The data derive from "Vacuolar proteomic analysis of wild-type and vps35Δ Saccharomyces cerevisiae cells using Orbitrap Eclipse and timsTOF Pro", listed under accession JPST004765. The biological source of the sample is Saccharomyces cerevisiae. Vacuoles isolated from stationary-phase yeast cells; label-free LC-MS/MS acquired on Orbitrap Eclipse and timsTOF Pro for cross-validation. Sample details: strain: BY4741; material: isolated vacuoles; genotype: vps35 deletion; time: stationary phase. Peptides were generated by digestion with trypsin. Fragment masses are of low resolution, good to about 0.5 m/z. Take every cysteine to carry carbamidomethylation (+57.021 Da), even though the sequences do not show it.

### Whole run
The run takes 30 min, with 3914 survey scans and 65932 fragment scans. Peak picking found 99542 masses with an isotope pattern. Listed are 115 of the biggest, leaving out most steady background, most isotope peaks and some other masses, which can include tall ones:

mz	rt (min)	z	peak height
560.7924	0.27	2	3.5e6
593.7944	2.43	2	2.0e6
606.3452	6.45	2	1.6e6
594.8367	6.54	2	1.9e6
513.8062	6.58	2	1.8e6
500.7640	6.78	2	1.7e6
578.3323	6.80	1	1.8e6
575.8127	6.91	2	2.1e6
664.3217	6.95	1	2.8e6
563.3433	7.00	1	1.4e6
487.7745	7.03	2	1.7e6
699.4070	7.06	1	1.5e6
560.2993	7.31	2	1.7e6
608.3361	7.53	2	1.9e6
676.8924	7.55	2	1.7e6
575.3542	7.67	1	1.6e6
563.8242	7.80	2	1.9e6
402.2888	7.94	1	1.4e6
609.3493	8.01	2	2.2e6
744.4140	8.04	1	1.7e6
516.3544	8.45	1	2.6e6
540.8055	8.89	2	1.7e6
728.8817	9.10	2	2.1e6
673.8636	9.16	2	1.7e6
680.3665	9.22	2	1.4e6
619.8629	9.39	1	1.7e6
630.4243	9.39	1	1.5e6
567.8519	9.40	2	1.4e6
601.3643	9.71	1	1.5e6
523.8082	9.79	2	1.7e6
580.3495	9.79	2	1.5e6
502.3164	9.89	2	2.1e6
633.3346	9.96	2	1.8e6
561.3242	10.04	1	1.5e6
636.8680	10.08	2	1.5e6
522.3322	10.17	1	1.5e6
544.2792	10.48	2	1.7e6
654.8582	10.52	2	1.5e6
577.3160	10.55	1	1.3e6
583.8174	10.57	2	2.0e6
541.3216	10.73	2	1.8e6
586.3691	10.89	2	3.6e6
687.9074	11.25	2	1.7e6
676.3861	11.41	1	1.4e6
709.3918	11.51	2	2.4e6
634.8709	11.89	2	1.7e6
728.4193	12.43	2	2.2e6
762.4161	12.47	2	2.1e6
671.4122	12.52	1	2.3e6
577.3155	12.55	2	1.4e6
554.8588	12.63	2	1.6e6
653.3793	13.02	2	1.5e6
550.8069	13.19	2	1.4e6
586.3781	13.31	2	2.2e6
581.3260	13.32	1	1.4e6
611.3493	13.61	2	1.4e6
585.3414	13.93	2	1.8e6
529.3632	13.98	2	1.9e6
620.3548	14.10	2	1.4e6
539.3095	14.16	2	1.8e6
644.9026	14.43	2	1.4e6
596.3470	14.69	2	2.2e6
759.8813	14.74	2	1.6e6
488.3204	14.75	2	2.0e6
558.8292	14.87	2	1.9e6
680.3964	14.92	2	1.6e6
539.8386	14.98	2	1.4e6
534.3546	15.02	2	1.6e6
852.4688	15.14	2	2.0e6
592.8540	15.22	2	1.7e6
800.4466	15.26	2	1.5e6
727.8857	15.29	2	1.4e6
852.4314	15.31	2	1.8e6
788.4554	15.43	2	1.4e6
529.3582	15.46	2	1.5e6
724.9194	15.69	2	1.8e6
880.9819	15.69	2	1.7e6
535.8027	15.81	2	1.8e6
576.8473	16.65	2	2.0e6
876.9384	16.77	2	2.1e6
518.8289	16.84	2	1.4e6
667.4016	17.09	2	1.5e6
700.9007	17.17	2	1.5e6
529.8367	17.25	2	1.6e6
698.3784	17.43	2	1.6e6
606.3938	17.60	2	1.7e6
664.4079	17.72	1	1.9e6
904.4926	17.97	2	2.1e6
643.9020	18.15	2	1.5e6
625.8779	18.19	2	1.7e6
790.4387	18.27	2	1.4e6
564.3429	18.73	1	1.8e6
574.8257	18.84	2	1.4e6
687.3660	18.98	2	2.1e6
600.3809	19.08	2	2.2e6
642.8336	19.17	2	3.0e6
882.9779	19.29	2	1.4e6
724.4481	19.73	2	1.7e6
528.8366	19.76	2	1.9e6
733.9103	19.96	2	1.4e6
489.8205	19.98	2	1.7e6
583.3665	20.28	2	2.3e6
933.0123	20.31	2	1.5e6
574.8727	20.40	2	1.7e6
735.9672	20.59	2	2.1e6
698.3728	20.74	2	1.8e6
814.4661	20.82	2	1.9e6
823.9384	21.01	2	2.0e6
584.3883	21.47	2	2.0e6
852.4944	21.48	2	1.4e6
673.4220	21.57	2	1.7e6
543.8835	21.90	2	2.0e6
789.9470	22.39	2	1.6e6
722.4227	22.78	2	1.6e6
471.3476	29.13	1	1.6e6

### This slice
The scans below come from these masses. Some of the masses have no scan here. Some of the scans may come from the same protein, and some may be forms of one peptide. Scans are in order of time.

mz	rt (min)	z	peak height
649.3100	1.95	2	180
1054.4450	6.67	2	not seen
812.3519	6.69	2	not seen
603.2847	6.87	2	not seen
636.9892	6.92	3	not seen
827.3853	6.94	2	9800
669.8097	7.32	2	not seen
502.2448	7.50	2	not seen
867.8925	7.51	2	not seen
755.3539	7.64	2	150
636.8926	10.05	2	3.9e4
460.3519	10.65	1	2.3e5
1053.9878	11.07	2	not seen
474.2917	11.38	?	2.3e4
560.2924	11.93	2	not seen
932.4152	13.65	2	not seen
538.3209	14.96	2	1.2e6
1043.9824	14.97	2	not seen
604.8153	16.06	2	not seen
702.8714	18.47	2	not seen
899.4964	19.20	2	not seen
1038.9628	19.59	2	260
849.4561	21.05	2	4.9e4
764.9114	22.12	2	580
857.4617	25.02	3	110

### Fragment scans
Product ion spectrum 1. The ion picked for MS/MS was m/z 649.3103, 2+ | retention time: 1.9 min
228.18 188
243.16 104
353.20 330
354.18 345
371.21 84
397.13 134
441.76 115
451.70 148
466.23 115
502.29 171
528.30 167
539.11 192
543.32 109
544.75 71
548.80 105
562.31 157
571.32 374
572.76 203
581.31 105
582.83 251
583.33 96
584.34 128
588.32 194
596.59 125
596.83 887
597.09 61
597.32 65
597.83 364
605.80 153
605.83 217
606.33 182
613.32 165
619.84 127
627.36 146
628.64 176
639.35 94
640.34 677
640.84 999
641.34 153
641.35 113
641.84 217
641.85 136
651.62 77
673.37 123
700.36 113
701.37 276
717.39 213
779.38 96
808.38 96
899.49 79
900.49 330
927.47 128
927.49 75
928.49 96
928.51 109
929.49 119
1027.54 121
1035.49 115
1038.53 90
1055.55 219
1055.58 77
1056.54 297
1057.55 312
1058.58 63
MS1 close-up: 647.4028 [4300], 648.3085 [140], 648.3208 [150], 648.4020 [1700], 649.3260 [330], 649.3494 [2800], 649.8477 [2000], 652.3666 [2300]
Assigned peaks:
243.16	y2 +HS
371.21	y3 +Q
571.32	b5
700.36	b6 +E
927.47	b8 +QV
1055.55	b9 +Q
596.83	b10²⁺ +H
353.20	y3-H2O
354.18	y3-NH3
581.31	y5-NH3
1038.53	b9-NH3
228.18	a2
899.49	a8
640.34	precursor-H2O²⁺
Peptide: VREGEEQVQHS
Conf.: high
From: Uncharacterized protein YML020W (YML020W, Q03722)

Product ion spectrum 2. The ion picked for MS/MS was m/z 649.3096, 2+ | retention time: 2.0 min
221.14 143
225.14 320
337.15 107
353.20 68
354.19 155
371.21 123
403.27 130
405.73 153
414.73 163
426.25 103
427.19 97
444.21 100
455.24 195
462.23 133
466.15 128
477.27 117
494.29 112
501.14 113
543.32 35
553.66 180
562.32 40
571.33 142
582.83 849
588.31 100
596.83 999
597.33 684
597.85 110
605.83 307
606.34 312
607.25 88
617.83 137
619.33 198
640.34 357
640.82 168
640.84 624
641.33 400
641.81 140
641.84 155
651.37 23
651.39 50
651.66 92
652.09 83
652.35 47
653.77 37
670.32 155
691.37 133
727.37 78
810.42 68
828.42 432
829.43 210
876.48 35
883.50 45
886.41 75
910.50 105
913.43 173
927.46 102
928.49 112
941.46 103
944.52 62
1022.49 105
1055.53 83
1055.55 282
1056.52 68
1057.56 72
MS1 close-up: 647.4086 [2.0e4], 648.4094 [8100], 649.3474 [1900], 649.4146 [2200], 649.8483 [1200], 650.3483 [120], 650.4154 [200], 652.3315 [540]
Same precursor as scan 1 and at about the same time. Recurring here: scan 1's b5, b8, b9, b10²⁺ and y3.
Assigned peaks:
371.21	y3 +QHS
727.37	y6 +EQV
913.43	y8 +GE
571.33	b5
828.42	b7 +EQ
927.46	b8 +V
1055.55	b9 +Q
596.83	b10²⁺ +H
225.14	y2-H2O
353.20	y3-H2O
354.19	y3-NH3
810.42	b7-H2O
910.50	b8-NH3
543.32	a5
640.34	precursor-H2O²⁺
829.43	b7 iso1
1056.52	b9 iso1
Peptide: VREGEEQVQHS
Conf.: high
From: Uncharacterized protein YML020W (YML020W, Q03722)

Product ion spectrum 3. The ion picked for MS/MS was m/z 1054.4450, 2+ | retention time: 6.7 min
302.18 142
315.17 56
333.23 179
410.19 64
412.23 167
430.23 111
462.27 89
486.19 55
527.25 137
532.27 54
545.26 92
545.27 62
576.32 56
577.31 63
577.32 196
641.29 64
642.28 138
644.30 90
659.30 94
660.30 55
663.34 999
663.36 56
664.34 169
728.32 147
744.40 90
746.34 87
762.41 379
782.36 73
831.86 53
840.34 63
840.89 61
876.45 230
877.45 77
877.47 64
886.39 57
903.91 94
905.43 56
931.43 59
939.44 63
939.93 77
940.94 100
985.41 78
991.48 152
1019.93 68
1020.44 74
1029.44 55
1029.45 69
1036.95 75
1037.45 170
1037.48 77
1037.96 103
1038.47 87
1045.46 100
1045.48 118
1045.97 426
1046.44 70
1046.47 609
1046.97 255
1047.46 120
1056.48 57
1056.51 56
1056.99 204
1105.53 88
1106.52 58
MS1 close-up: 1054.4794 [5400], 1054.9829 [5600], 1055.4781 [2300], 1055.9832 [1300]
Assigned peaks:
333.23	y3 +GTR
462.27	y4 +E
576.32	y5 +N
663.34	y6 +S
762.41	y7 +V
876.45	y8 +N
991.48	y9 +D
1105.53	y10 +N
782.36	y14²⁺
903.91	y16²⁺ +QD
939.44	y17²⁺ +A
302.18	b3 +ETA
430.23	b4 +Q
545.26	b5 +D
659.30	b6 +N
746.34	b7 +S
315.17	y3-H2O
744.40	y7-H2O
412.23	b4-H2O
527.25	b5-H2O
641.29	b6-H2O
642.28	b6-NH3
728.32	b7-H2O
985.41	b9-H2O
1045.48	precursor-H2O²⁺
877.45	y8 iso1
1106.52	y10 iso1
Peptide: ETAQDNSQENDNVSNEGTR
Conf.: high
From: Uncharacterized protein YML020W (YML020W, Q03722)

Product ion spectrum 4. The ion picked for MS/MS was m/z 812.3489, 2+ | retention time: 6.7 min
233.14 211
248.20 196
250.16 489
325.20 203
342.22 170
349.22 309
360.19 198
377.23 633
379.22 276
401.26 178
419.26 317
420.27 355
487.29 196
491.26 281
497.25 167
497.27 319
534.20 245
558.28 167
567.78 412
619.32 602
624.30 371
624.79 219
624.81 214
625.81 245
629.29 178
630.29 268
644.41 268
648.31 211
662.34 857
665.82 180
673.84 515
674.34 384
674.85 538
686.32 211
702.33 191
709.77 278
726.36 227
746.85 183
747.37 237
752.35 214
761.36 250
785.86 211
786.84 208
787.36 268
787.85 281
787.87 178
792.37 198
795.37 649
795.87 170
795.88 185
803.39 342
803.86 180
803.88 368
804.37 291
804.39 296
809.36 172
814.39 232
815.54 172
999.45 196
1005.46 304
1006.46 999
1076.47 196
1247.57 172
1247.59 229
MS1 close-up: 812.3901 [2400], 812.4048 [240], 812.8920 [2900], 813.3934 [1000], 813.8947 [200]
Assigned peaks:
248.20	y2 +TK
419.26	y4 +GN
662.34	y6 +NE
1005.46	y9 +NNN[Deamidated]
1247.59	y11 +NQ
624.30	y11²⁺
673.84	y12²⁺ +V
377.23	b3 +NYV
491.26	b4 +N
619.32	b5 +Q
1076.47	b9
401.26	y4-H2O
360.19	b3-NH3
250.16	a2
349.22	a3
803.39	precursor-H2O²⁺
Peptide: NYVNQNNN[Deamidated]NEGNTK
Conf.: low
Competing matches: NYVNQN[Deamidated]NNNEGNTK, very low; NYVNQNN[Deamidated]NNEGNTK, very low
From: Ras-like protein 1 (RAS1, P01119)

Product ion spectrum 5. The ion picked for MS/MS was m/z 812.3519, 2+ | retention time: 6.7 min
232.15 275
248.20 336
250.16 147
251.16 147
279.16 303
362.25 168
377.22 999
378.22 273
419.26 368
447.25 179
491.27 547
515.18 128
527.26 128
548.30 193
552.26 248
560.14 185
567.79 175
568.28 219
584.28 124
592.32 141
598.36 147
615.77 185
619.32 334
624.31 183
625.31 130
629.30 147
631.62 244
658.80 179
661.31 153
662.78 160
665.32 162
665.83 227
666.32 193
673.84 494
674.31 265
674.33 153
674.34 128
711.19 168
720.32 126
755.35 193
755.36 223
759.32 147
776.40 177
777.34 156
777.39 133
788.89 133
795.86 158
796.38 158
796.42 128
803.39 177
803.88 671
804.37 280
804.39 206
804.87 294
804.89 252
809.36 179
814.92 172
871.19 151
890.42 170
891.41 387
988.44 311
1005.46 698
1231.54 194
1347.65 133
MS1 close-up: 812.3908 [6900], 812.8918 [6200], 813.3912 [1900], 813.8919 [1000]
Assigned peaks:
248.20	y2 +TK
362.25	y3 +N
419.26	y4 +G
548.30	y5 +E
776.40	y7 +NN
891.41	y8 +N[Deamidated]
1005.46	y9 +N
624.31	y11²⁺ +NQ
673.84	y12²⁺ +V
755.36	y13²⁺ +Y
377.22	b3 +NYV
491.27	b4 +N
619.32	b5 +Q
759.32	y7-NH3
988.44	y9-NH3
250.16	a2
803.39	precursor-H2O²⁺
378.22	b3 iso1
Peptide: NYVNQNN[Deamidated]NNEGNTK
Conf.: very low
Competing matches: NYVNQNNN[Deamidated]NEGNTK, very low; NYVNQN[Deamidated]NNNEGNTK, very low; NYVNQNNNN[Deamidated]EGNTK, very low
From: Ras-like protein 1 (RAS1, P01119)

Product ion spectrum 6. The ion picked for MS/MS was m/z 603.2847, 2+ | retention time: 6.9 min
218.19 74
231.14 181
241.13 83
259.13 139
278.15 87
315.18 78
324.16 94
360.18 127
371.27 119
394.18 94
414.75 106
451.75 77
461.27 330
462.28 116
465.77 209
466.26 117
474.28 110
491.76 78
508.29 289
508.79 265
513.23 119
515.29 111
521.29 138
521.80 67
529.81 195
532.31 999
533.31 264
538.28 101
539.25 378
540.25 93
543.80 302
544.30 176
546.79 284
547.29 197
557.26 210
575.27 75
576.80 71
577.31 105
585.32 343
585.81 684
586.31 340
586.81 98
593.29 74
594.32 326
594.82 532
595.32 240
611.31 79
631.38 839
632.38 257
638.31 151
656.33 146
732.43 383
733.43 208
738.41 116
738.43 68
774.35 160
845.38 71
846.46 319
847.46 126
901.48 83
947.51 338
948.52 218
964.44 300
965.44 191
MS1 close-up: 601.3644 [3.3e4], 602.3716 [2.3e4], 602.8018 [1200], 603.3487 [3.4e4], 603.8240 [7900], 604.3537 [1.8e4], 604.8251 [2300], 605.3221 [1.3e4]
Assigned peaks:
218.19	y2 +AK
461.27	y4 +NE
532.31	y5 +A
631.38	y6 +V
732.43	y7 +T
846.46	y8 +N
947.51	y9 +T
539.25	y10²⁺ +E
259.13	b2 +EE
360.18	b3 +T
575.27	b5 +NT
515.29	y5-NH3
241.13	b2-H2O
557.26	b5-H2O
656.33	b6-H2O
231.14	a2
547.29	a5
474.28	b4 or y9²⁺
594.32	precursor-H2O²⁺
462.28	y4 iso1
533.31	y5 iso1
632.38	y6 iso1
733.43	y7 iso1
847.46	y8 iso1
948.52	y9 iso1
Peptide: EETNTVANEAK
Conf.: high
From: Uncharacterized protein YML020W (YML020W, Q03722)

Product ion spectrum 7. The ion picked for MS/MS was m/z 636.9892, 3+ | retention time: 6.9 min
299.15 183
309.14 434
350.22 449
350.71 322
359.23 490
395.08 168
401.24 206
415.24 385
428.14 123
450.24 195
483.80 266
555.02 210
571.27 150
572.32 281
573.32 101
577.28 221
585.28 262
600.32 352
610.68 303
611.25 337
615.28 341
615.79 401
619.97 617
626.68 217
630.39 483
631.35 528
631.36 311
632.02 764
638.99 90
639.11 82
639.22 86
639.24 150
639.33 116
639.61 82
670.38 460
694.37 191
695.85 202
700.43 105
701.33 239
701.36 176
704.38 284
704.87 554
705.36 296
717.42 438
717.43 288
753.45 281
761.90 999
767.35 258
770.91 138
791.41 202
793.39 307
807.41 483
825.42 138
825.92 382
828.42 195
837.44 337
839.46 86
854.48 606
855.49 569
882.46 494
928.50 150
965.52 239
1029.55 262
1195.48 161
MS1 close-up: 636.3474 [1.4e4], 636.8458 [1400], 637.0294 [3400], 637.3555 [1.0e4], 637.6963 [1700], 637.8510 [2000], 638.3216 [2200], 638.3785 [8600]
Assigned peaks:
630.39	y5
717.42	y6 +S
359.23	y6²⁺
854.48	y7 +H
571.27	b5
350.71	b6²⁺ +E
828.42	b7 +Q
704.38	b12²⁺
825.42	b14²⁺ +NQ
700.43	b6 or y6-NH3
Peptide: VREGEEQVQHSQNQLK
Conf.: high
From: Uncharacterized protein YML020W (YML020W, Q03722)

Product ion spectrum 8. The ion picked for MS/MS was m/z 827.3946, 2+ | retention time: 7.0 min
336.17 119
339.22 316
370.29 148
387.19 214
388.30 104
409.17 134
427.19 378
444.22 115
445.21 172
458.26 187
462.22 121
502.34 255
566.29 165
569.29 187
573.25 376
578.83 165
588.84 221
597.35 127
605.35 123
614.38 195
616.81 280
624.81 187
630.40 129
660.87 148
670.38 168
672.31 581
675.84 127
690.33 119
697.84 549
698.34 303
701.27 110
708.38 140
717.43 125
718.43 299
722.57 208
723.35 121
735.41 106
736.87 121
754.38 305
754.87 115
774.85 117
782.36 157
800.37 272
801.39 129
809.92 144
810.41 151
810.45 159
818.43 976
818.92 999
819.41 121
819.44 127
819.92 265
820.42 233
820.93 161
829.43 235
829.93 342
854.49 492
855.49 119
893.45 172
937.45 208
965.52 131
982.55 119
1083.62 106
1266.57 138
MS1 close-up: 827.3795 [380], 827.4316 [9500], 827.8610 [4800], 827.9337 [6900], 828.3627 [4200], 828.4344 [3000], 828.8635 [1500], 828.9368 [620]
Relative to scan 7, this peptide measures about 255.17 Da lighter. Shared peaks include that scan's y5, y6 and y7. Moved by the same mass, divided by the ion's charge: scan 7's b7 to 573.25 (b5 here), b14²⁺ to 697.84 (b12²⁺ here).
Assigned peaks:
388.30	y3 +QLK
502.34	y4 +N
630.40	y5 +Q
717.43	y6 +S
854.49	y7 +H
982.55	y8 +Q
605.35	y10²⁺ +QV
445.21	b4
573.25	b5 +Q
672.31	b6 +V
800.37	b7 +Q
937.45	b8 +H
1266.57	b11 +SQN
697.84	b12²⁺ +Q
754.38	b13²⁺ +L
370.29	y3-H2O
965.52	y8-NH3
427.19	b4-H2O
782.36	b7-H2O
818.43	precursor-H2O²⁺
801.39	b7 iso1
855.49	y7 iso1
Peptide: EGEEQVQHSQNQLK
Conf.: high
From: Uncharacterized protein YML020W (YML020W, Q03722)

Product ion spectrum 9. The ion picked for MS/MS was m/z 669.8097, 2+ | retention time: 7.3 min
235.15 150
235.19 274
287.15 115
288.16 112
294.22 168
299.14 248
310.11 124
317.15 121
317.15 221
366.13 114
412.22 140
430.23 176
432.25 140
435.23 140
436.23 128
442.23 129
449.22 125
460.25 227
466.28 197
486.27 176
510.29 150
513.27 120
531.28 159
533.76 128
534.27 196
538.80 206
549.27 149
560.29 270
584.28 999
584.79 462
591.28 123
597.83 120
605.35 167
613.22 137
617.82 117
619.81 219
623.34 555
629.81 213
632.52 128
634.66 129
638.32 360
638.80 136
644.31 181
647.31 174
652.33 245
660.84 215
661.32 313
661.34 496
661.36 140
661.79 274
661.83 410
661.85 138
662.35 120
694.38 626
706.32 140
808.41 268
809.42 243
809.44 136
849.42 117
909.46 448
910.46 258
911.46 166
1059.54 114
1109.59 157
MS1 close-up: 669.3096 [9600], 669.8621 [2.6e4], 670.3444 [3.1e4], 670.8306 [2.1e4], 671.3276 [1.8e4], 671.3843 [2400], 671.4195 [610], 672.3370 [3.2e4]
Assigned peaks:
623.34	y7
694.38	y8 +A
808.41	y9 +N
909.46	y10 +T
1109.59	y12 +SL
317.15	b3 +DNS
430.23	b4 +L
531.28	b5 +T
549.27	y6-NH3
605.35	y7-H2O
299.14	b3-H2O
412.22	b4-H2O
513.27	b5-H2O
660.84	precursor-H2O²⁺
910.46	y10 iso1
Peptide: DNSLTNAGTGSSSK
Conf.: fairly high
From: Ras-like protein 1 (RAS1, P01119)

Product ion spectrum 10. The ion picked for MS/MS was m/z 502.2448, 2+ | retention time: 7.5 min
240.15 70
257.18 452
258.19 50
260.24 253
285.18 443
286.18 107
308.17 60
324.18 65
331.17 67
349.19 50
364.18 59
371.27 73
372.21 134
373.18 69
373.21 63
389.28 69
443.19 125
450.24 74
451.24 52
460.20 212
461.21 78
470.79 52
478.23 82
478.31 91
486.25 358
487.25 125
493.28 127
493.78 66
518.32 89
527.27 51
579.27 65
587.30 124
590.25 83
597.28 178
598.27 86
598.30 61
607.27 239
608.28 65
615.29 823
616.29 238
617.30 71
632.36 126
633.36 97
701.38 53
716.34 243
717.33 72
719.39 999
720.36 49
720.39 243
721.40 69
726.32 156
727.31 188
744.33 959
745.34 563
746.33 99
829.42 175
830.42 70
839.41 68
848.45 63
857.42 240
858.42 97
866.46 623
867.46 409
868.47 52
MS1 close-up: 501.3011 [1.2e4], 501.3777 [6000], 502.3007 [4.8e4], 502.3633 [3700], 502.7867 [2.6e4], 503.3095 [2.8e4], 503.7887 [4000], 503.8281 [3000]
Assigned peaks:
260.24	y2 +IK
389.28	y3 +E
518.32	y4 +E
632.36	y5 +N
719.39	y6 +S
866.46	y7 +F
285.18	b2 +HF
372.21	b3 +S
486.25	b4 +N
615.29	b5 +E
744.33	b6 +E
857.42	b7 +I
371.27	y3-H2O
701.38	y6-H2O
848.45	y7-H2O
597.28	b5-H2O
726.32	b6-H2O
727.31	b6-NH3
839.41	b7-H2O
257.18	a2
587.30	a5
716.34	a6
829.42	a7
493.28	precursor-H2O²⁺
487.25	b4 iso1
616.29	b5 iso1
720.36	y6 iso1
745.34	b6 iso1
858.42	b7 iso1
867.46	y7 iso1
Peptide: HFSNEEIK
Conf.: high
From: Uncharacterized protein YML020W (YML020W, Q03722)

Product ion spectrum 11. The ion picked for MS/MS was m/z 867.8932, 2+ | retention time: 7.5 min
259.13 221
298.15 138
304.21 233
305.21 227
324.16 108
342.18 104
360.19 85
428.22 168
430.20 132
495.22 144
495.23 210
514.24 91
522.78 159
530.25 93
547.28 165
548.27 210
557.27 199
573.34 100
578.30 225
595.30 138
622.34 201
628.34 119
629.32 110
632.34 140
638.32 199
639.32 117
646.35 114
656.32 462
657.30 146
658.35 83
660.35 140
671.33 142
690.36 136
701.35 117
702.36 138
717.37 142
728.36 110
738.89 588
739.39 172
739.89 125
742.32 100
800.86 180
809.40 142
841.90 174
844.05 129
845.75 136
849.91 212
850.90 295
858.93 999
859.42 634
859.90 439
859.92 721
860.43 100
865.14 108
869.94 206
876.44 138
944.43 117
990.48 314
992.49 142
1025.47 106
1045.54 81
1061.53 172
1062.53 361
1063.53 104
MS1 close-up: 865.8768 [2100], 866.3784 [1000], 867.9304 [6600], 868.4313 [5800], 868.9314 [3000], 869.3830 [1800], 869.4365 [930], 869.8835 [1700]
Compared with scan 6, the neutral mass is about 529.22 Da heavier. Recurring here: scan 6's b2 and b3. Moved by the same mass: scan 6's y4 to 990.48 (y8 here), y5 to 1061.53 (y9 here).
Assigned peaks:
304.21	y2 +ER
548.27	y4 +DE
876.44	y7 +EAK
990.48	y8 +N
1061.53	y9 +A
738.89	y13²⁺
259.13	b2 +EE
360.19	b3 +T
530.25	y4-H2O
342.18	b3-H2O
557.27	b5-H2O
656.32	b6-H2O
728.36	b7-NH3
547.28	a5
646.35	a6
858.93	precursor-H2O²⁺
Peptide: EETNTVANEAKDEER
Conf.: high
From: Uncharacterized protein YML020W (YML020W, Q03722)

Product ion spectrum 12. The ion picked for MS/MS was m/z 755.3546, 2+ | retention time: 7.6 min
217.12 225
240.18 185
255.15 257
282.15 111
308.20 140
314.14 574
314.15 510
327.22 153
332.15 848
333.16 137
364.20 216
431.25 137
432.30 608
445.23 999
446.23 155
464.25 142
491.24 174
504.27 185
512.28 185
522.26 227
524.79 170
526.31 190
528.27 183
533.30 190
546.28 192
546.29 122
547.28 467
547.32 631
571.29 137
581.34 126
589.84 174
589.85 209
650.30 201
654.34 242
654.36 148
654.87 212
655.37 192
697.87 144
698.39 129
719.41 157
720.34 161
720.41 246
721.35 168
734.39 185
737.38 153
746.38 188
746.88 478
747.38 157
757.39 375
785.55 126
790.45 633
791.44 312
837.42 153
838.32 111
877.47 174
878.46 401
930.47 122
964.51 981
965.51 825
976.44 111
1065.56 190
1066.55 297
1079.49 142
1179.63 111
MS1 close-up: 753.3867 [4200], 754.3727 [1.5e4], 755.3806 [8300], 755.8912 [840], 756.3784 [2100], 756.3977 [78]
Assigned peaks:
432.30	y3 +REK
547.32	y4 +D
719.41	y6 +TA
790.45	y7 +A
877.47	y8 +S
964.51	y9 +S
1065.56	y10 +T
533.30	y10²⁺
589.85	y11²⁺ +L
654.34	y12²⁺ +E
697.87	y13²⁺ +S
332.15	b3 +DSE
445.23	b4 +L
546.28	b5 +T
720.41	b7 +SS
314.14	b3-H2O
528.27	b5-H2O
746.38	precursor-H2O²⁺
446.23	b4 iso1
Peptide: DSELTSSATADREK
Conf.: high
From: Ras-like protein 1 (RAS1, P01119)

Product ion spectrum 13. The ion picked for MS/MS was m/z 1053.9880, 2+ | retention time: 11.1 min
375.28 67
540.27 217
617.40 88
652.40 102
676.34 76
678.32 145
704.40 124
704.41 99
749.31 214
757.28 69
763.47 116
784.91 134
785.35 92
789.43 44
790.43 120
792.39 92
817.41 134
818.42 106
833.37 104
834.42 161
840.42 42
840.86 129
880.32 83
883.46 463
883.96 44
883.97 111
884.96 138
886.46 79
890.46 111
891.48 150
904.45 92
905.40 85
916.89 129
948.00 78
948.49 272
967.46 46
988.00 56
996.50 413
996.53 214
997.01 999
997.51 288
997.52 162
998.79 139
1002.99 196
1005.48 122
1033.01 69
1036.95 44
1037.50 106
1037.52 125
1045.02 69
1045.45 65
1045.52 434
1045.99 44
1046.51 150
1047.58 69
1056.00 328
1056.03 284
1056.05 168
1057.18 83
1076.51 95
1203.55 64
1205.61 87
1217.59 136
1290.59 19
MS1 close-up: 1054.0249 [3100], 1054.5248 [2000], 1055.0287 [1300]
Assigned peaks:
375.28	y3 +LSR
704.40	y6 +NNT
890.46	y8 +AD
1005.48	y9 +D
1203.55	y11 +PT
883.46	y16²⁺
948.00	y17²⁺ +E
996.50	y18²⁺ +P
540.27	b5
904.45	b8 +HNI
1217.59	b11 +PTD
886.46	b8-H2O
763.47	a7
1045.02	precursor-H2O²⁺
Peptide: DPEPTHNIPTDADNNTLSR
Conf.: high
From: Uncharacterized protein YML020W (YML020W, Q03722)

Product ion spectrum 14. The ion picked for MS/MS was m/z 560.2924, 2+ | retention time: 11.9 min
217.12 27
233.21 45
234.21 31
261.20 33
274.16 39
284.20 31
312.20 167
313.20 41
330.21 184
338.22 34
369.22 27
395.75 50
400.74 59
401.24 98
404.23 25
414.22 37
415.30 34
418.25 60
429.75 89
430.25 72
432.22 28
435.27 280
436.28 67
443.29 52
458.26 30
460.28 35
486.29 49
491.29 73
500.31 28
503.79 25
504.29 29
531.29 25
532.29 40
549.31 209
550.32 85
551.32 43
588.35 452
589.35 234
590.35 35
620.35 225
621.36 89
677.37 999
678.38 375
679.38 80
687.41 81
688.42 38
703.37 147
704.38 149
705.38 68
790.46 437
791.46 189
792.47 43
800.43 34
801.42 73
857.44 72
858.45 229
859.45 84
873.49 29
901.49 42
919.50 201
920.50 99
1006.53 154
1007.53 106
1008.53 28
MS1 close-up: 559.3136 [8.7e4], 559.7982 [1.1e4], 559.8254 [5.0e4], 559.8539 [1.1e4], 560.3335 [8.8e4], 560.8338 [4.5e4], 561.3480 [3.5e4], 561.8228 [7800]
Assigned peaks:
338.22	y2 +YR
435.27	y3 +P
549.31	y4 +N
620.35	y5 +A
677.37	y6 +G
790.46	y7 +L
395.75	y7²⁺
919.50	y8 +E
460.28	y8²⁺
1006.53	y9 +S
503.79	y9²⁺
330.21	b3 +LSE
443.29	b4 +L
500.31	b5 +G
418.25	y3-NH3
531.29	y4-H2O
532.29	y4-NH3
901.49	y8-H2O
312.20	b3-H2O
436.28	y3 iso1
550.32	y4 iso1
621.36	y5 iso1
678.38	y6 iso1
791.46	y7 iso1
920.50	y8 iso1
1007.53	y9 iso1
Peptide: LSELGANPYR
Conf.: high
From: Uncharacterized protein YML020W (YML020W, Q03722)

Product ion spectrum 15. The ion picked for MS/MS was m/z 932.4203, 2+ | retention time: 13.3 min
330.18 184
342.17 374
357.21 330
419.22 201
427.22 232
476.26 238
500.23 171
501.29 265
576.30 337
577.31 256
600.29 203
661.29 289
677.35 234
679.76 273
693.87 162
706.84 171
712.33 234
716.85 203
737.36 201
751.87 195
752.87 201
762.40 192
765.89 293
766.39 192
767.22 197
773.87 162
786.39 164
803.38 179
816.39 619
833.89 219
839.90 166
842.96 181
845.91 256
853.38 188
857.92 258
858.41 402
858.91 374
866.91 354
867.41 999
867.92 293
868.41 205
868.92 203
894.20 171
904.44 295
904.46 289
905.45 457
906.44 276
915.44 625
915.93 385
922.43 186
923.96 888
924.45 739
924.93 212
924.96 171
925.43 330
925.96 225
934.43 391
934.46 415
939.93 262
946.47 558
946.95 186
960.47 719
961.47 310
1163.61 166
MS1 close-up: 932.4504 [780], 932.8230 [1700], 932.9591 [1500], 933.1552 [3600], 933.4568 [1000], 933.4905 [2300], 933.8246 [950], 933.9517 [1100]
Relative to scan 13, this peptide measures about 243.14 Da lighter. Recurring here: that scan's b8. Moved by the same mass: that scan's y9 to 762.40 (y7 here), y11 to 960.47 (y9 here).
Assigned peaks:
576.30	y5
762.40	y7 +DA
960.47	y9 +PT
342.17	b3 +DPE
677.35	b6 +PTH
904.44	b8 +NI
816.39	b15²⁺
866.91	b16²⁺ +T
330.18	y3-NH3
961.47	y9 iso1
Peptide: DPEPTHNIPTDADNNTL
Conf.: high
From: Uncharacterized protein YML020W (YML020W, Q03722)

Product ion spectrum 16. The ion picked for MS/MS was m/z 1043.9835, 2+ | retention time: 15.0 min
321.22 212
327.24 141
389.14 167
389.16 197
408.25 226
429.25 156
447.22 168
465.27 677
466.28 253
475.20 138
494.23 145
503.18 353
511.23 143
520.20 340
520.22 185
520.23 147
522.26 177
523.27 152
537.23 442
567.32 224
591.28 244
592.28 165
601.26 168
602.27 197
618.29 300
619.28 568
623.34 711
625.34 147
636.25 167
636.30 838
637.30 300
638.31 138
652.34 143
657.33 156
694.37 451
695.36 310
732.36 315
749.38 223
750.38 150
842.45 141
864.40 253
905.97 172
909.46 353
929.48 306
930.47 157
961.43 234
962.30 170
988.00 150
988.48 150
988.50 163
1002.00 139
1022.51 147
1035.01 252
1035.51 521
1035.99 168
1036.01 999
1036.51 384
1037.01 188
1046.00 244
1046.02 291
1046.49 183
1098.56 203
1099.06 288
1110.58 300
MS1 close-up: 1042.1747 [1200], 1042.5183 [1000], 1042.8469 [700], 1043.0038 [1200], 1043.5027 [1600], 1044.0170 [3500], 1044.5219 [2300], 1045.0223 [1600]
Relative to scan 9, the neutral mass is about 748.35 Da heavier. Recurring here: scan 9's y7, y8 and y10.
Assigned peaks:
321.22	y3 +SSK
408.25	y4 +S
465.27	y5 +G
623.34	y7 +GT
694.37	y8 +A
909.46	y10 +TN
1022.51	y11 +L
929.48	y19²⁺
537.23	b5
636.30	b6 +V
749.38	b7 +L
864.40	b8 +D
447.22	y5-H2O
520.20	b5-NH3
618.29	b6-H2O
619.28	b6-NH3
732.36	b7-NH3
961.43	b9-NH3
1035.01	precursor-H2O²⁺
466.28	y5 iso1
637.30	b6 iso1
962.30	b9-NH3 iso1
Peptide: NN[Deamidated]GSYVLDNSLTNAGTGSSSK
Conf.: fairly high
Competing matches: N[Deamidated]NGSYVLDNSLTNAGTGSSSK, very low
From: Ras-like protein 1 (RAS1, P01119)

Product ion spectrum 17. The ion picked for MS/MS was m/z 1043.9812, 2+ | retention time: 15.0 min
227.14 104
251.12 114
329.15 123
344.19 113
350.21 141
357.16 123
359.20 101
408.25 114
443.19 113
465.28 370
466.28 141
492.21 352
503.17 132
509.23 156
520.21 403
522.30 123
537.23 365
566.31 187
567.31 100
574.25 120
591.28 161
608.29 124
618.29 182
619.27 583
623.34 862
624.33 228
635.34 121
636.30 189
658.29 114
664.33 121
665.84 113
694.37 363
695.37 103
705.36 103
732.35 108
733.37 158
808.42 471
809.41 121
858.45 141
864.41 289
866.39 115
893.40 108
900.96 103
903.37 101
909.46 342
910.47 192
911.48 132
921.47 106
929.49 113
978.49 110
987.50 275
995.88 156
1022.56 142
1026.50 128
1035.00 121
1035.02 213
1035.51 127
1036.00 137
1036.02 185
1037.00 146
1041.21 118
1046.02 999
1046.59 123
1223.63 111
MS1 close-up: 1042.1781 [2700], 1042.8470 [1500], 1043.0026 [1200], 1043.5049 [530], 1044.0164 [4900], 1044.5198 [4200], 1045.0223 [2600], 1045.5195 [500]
The same precursor as scan 16 and at about the same time. The peaks in common include scan 16's b8, y4, y5, y7, y8, y10, y11 and y19²⁺.
Assigned peaks:
408.25	y4
465.28	y5 +G
566.31	y6 +T
623.34	y7 +G
694.37	y8 +A
808.42	y9 +N
909.46	y10 +T
1022.56	y11 +L
1223.63	y13 +NS
900.96	y18²⁺
929.49	y19²⁺ +G
537.23	b5
636.30	b6 +V
864.41	b8 +LD
978.49	b9 +N
357.16	b4-NH3
520.21	b5-NH3
618.29	b6-H2O
619.27	b6-NH3
732.35	b7-NH3
509.23	a5
608.29	a6
1035.02	precursor-H2O²⁺
466.28	y5 iso1
624.33	y7 iso1
695.37	y8 iso1
809.41	y9 iso1
910.47	y10 iso1
Peptide: NN[Deamidated]GSYVLDNSLTNAGTGSSSK
Conf.: fairly high
Competing matches: N[Deamidated]NGSYVLDNSLTNAGTGSSSK, very low
From: Ras-like protein 1 (RAS1, P01119)

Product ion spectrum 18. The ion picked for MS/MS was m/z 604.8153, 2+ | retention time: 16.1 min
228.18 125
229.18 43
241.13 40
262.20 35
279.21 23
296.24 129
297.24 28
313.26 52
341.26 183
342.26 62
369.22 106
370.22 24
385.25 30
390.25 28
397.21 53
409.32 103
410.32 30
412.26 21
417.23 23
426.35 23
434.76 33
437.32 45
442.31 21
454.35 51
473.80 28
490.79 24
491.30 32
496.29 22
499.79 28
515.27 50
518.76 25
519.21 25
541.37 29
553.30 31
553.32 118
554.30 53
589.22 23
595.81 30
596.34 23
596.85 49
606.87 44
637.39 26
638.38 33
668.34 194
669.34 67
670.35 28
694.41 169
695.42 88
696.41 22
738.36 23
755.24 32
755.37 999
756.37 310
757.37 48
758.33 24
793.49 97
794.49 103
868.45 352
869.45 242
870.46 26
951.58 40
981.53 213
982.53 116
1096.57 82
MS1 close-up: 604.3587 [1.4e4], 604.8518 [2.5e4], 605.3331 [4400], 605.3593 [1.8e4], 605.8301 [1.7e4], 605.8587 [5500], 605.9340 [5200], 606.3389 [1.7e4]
Assigned peaks:
262.20	y2 +SR
390.25	y3 +Q
553.32	y4 +Y
668.34	y5 +D
755.37	y6 +S
868.45	y7 +L
434.76	y7²⁺
981.53	y8 +L
491.30	y8²⁺
228.18	b2 +IN
341.26	b3 +L
454.35	b4 +L
541.37	b5 +S
738.36	y6-NH3
369.22	y6-H2O²⁺
437.32	b4-NH3
638.38	b6-H2O
313.26	a3
426.35	a4
595.81	precursor-H2O²⁺
554.30	y4 iso1
669.34	y5 iso1
756.37	y6 iso1
869.45	y7 iso1
982.53	y8 iso1
Peptide: INLLSDYQSR
Conf.: high
From: Uncharacterized protein YML020W (YML020W, Q03722)

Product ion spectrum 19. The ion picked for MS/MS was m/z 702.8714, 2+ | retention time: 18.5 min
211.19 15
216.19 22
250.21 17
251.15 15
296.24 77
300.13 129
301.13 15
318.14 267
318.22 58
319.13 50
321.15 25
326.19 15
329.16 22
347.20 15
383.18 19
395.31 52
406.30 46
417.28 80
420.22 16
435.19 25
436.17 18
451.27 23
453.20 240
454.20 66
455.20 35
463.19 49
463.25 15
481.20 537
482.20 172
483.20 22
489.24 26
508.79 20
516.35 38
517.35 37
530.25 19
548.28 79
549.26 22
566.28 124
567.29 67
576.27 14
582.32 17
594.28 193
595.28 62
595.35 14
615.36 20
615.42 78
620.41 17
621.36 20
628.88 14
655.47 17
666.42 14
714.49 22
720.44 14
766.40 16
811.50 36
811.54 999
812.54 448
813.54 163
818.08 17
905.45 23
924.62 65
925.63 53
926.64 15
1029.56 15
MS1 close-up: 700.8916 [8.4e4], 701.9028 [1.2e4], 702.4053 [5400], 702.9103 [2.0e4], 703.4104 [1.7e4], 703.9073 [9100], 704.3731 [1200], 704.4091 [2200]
Assigned peaks:
417.28	y4
516.35	y5 +V
615.42	y6 +V
714.49	y7 +V
811.54	y8 +P
406.30	y8²⁺
924.62	y9 +I
481.20	b4
594.28	b5 +I
300.13	b3-H2O
463.19	b4-H2O
453.20	a4
566.28	a5
318.14	b3 or y3
482.20	b4 iso1
595.28	b5 iso1
812.54	y8 iso1
Peptide: DSDYIPVVVVGNK
Conf.: high
From: Ras-like protein 1 (RAS1, P01119)

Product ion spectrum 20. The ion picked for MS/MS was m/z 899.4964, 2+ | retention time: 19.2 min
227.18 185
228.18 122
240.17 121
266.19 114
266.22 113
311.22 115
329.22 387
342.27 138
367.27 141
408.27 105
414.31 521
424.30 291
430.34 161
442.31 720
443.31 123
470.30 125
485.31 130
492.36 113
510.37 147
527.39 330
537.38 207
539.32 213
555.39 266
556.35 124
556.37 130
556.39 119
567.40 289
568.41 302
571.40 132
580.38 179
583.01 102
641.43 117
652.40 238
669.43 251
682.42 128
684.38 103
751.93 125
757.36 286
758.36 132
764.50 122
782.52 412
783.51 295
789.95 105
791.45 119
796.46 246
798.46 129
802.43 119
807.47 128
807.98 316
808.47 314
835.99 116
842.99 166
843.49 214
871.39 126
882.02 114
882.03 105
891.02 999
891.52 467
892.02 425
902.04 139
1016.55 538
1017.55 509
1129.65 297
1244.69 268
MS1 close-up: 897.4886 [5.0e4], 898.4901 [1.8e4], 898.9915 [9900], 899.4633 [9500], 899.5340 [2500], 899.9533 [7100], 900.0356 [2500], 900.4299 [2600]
Assigned peaks:
430.34	y4
567.40	y5 +H
682.42	y6 +D
796.46	y7 +N
1016.55	y9 +GY
1129.65	y10 +L
807.47	y15²⁺
842.99	y16²⁺ +A
329.22	b4
442.31	b5 +L
555.39	b6 +L
669.43	b7 +N
782.52	b8 +L
311.22	b4-H2O
424.30	b5-H2O
537.38	b6-H2O
652.40	b7-NH3
764.50	b8-H2O
414.31	a5
527.39	a6
641.43	a7
443.31	b5 iso1
556.35	b6 iso1
Peptide: IAGSLLNLGYNDHGIIK
Conf.: high
From: Uncharacterized protein YML020W (YML020W, Q03722)

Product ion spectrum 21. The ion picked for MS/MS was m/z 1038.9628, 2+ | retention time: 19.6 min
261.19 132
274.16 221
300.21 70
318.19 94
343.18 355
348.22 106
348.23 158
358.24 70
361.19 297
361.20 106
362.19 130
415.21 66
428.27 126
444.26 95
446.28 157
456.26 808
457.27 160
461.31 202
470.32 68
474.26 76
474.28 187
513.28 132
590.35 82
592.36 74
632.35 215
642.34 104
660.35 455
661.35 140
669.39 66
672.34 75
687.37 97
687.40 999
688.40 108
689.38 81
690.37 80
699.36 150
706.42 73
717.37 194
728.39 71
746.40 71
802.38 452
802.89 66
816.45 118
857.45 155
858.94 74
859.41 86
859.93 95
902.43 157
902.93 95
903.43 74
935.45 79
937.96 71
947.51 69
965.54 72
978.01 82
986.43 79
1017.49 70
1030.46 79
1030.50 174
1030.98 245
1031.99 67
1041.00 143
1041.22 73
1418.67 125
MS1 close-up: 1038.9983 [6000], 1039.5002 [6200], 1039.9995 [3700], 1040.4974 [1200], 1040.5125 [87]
Assigned peaks:
261.19	y2 +NK
348.23	y3 +S
461.31	y4 +L
590.35	y5 +E
687.40	y6 +P
816.45	y7 +E
802.38	y14²⁺
858.94	y15²⁺ +I
902.43	y16²⁺ +S
274.16	b2 +SW
361.19	b3 +S
474.28	b4 +I
660.35	b5 +W
717.37	b6 +G
444.26	y4-NH3
669.39	y6-H2O
343.18	b3-H2O
456.26	b4-H2O
642.34	b5-H2O
699.36	b6-H2O
986.43	b9-NH3
446.28	a4
632.35	a5
746.40	a7
457.27	b4-H2O iso1
661.35	b5 iso1
688.40	y6 iso1
Peptide: SWSIWGGNDEEEPELSNK
Conf.: high
From: Uncharacterized protein YML020W (YML020W, Q03722)

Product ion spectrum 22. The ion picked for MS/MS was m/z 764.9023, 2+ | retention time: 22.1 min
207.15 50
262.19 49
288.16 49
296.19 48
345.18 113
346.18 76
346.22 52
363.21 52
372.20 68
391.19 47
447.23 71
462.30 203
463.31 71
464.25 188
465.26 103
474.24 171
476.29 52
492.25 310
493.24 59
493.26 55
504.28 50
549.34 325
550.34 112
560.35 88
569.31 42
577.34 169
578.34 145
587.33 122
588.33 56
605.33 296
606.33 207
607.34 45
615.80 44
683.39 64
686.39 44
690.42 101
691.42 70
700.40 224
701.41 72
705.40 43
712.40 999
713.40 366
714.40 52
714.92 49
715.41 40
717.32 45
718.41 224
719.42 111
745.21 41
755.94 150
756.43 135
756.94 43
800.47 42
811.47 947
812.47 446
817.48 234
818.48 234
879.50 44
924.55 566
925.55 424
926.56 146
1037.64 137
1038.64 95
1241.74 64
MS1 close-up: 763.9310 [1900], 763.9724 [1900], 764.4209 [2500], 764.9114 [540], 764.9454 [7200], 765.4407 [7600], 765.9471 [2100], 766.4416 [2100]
Assigned peaks:
262.19	y2 +SR
363.21	y3 +T
462.30	y4 +V
549.34	y5 +S
712.40	y6 +Y
811.47	y7 +V
924.55	y8 +L
1037.64	y9 +L
1241.74	y11 +GF
288.16	b3 +TGE
345.18	b4 +G
492.25	b5 +F
605.33	b6 +L
718.41	b7 +L
817.48	b8 +V
474.24	b5-H2O
587.33	b6-H2O
700.40	b7-H2O
800.47	b8-NH3
464.25	a5
577.34	a6
690.42	a7
755.94	precursor-H2O²⁺
463.31	y4 iso1
493.24	b5 iso1
550.34	y5 iso1
713.40	y6 iso1
719.42	b7 iso1
812.47	y7 iso1
925.55	y8 iso1
1038.64	y9 iso1
Peptide: TGEGFLLVYSVTSR
Conf.: high
From: Ras-like protein 1 (RAS1, P01119)

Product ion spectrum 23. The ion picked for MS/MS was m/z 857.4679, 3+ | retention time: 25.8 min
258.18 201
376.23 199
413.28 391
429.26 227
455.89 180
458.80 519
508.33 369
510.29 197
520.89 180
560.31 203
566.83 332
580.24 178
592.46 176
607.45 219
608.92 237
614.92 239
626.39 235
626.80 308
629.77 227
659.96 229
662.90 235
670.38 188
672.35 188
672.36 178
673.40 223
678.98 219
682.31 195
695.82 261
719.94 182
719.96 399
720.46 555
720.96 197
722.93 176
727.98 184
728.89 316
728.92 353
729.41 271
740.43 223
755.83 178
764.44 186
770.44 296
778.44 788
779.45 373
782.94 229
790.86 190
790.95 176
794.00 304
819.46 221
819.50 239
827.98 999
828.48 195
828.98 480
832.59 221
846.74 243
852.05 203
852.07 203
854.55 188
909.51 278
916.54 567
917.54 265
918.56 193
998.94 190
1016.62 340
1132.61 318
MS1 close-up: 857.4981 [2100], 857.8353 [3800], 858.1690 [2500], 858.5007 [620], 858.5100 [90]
Assigned peaks:
819.50	y7
916.54	y8 +P
458.80	y8²⁺
508.33	y9²⁺ +V
719.96	y13²⁺
429.26	b8²⁺
1132.61	b10 +QF
566.83	b10²⁺
672.35	b12²⁺ +PN
728.92	b13²⁺ +I
778.44	b14²⁺ +V
827.98	b15²⁺ +V
917.54	y8 iso1
Peptide: KLTDDIGNQFPNIVVPSFDILPK
Conf.: fairly high
From: Uncharacterized protein YML020W (YML020W, Q03722)

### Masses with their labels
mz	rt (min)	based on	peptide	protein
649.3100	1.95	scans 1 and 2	VREGEEQVQHS	YML020W
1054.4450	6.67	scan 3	ETAQDNSQENDNVSNEGTR	YML020W
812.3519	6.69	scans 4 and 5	NYVNQNNN[Deamidated]NEGNTK (site uncertain)	RAS1
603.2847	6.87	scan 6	EETNTVANEAK	YML020W
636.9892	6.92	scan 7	VREGEEQVQHSQNQLK	YML020W
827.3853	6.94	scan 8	EGEEQVQHSQNQLK	YML020W
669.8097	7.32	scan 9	DNSLTNAGTGSSSK	RAS1
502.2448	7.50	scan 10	HFSNEEIK	YML020W
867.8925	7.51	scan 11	EETNTVANEAKDEER	YML020W
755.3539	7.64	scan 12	DSELTSSATADREK	RAS1
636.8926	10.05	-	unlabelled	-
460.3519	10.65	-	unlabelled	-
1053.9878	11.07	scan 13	DPEPTHNIPTDADNNTLSR	YML020W
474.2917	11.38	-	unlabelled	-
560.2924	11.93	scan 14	LSELGANPYR	YML020W
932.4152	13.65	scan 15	DPEPTHNIPTDADNNTL	YML020W
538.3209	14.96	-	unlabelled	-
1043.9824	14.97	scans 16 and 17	NN[Deamidated]GSYVLDNSLTNAGTGSSSK (site uncertain)	RAS1
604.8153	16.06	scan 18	INLLSDYQSR	YML020W
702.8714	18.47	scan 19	DSDYIPVVVVGNK	RAS1
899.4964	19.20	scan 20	IAGSLLNLGYNDHGIIK	YML020W
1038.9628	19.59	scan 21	SWSIWGGNDEEEPELSNK	YML020W
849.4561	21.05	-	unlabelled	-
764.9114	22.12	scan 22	TGEGFLLVYSVTSR	RAS1
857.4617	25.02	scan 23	KLTDDIGNQFPNIVVPSFDILPK	YML020W

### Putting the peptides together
- Scans 1, 2, 3, 6, 7, 8, 10, 11, 13, 14, 15, 18, 20, 21 and 23: 14 peptides of Uncharacterized protein YML020W (YML020W, Q03722). These scans cover residues 43-60, 65-83, 133-151, 185-207, 234-264, 281-290, 536-552, 603-612 and 627-634 of its 664 residues.
- Scans 4, 5, 9, 12, 16, 17, 19 and 22: 6 peptides of Ras-like protein 1 (RAS1, P01119). These scans cover residues 81-94, 112-124, 193-206, 208-228 and 245-258 of its 309 residues.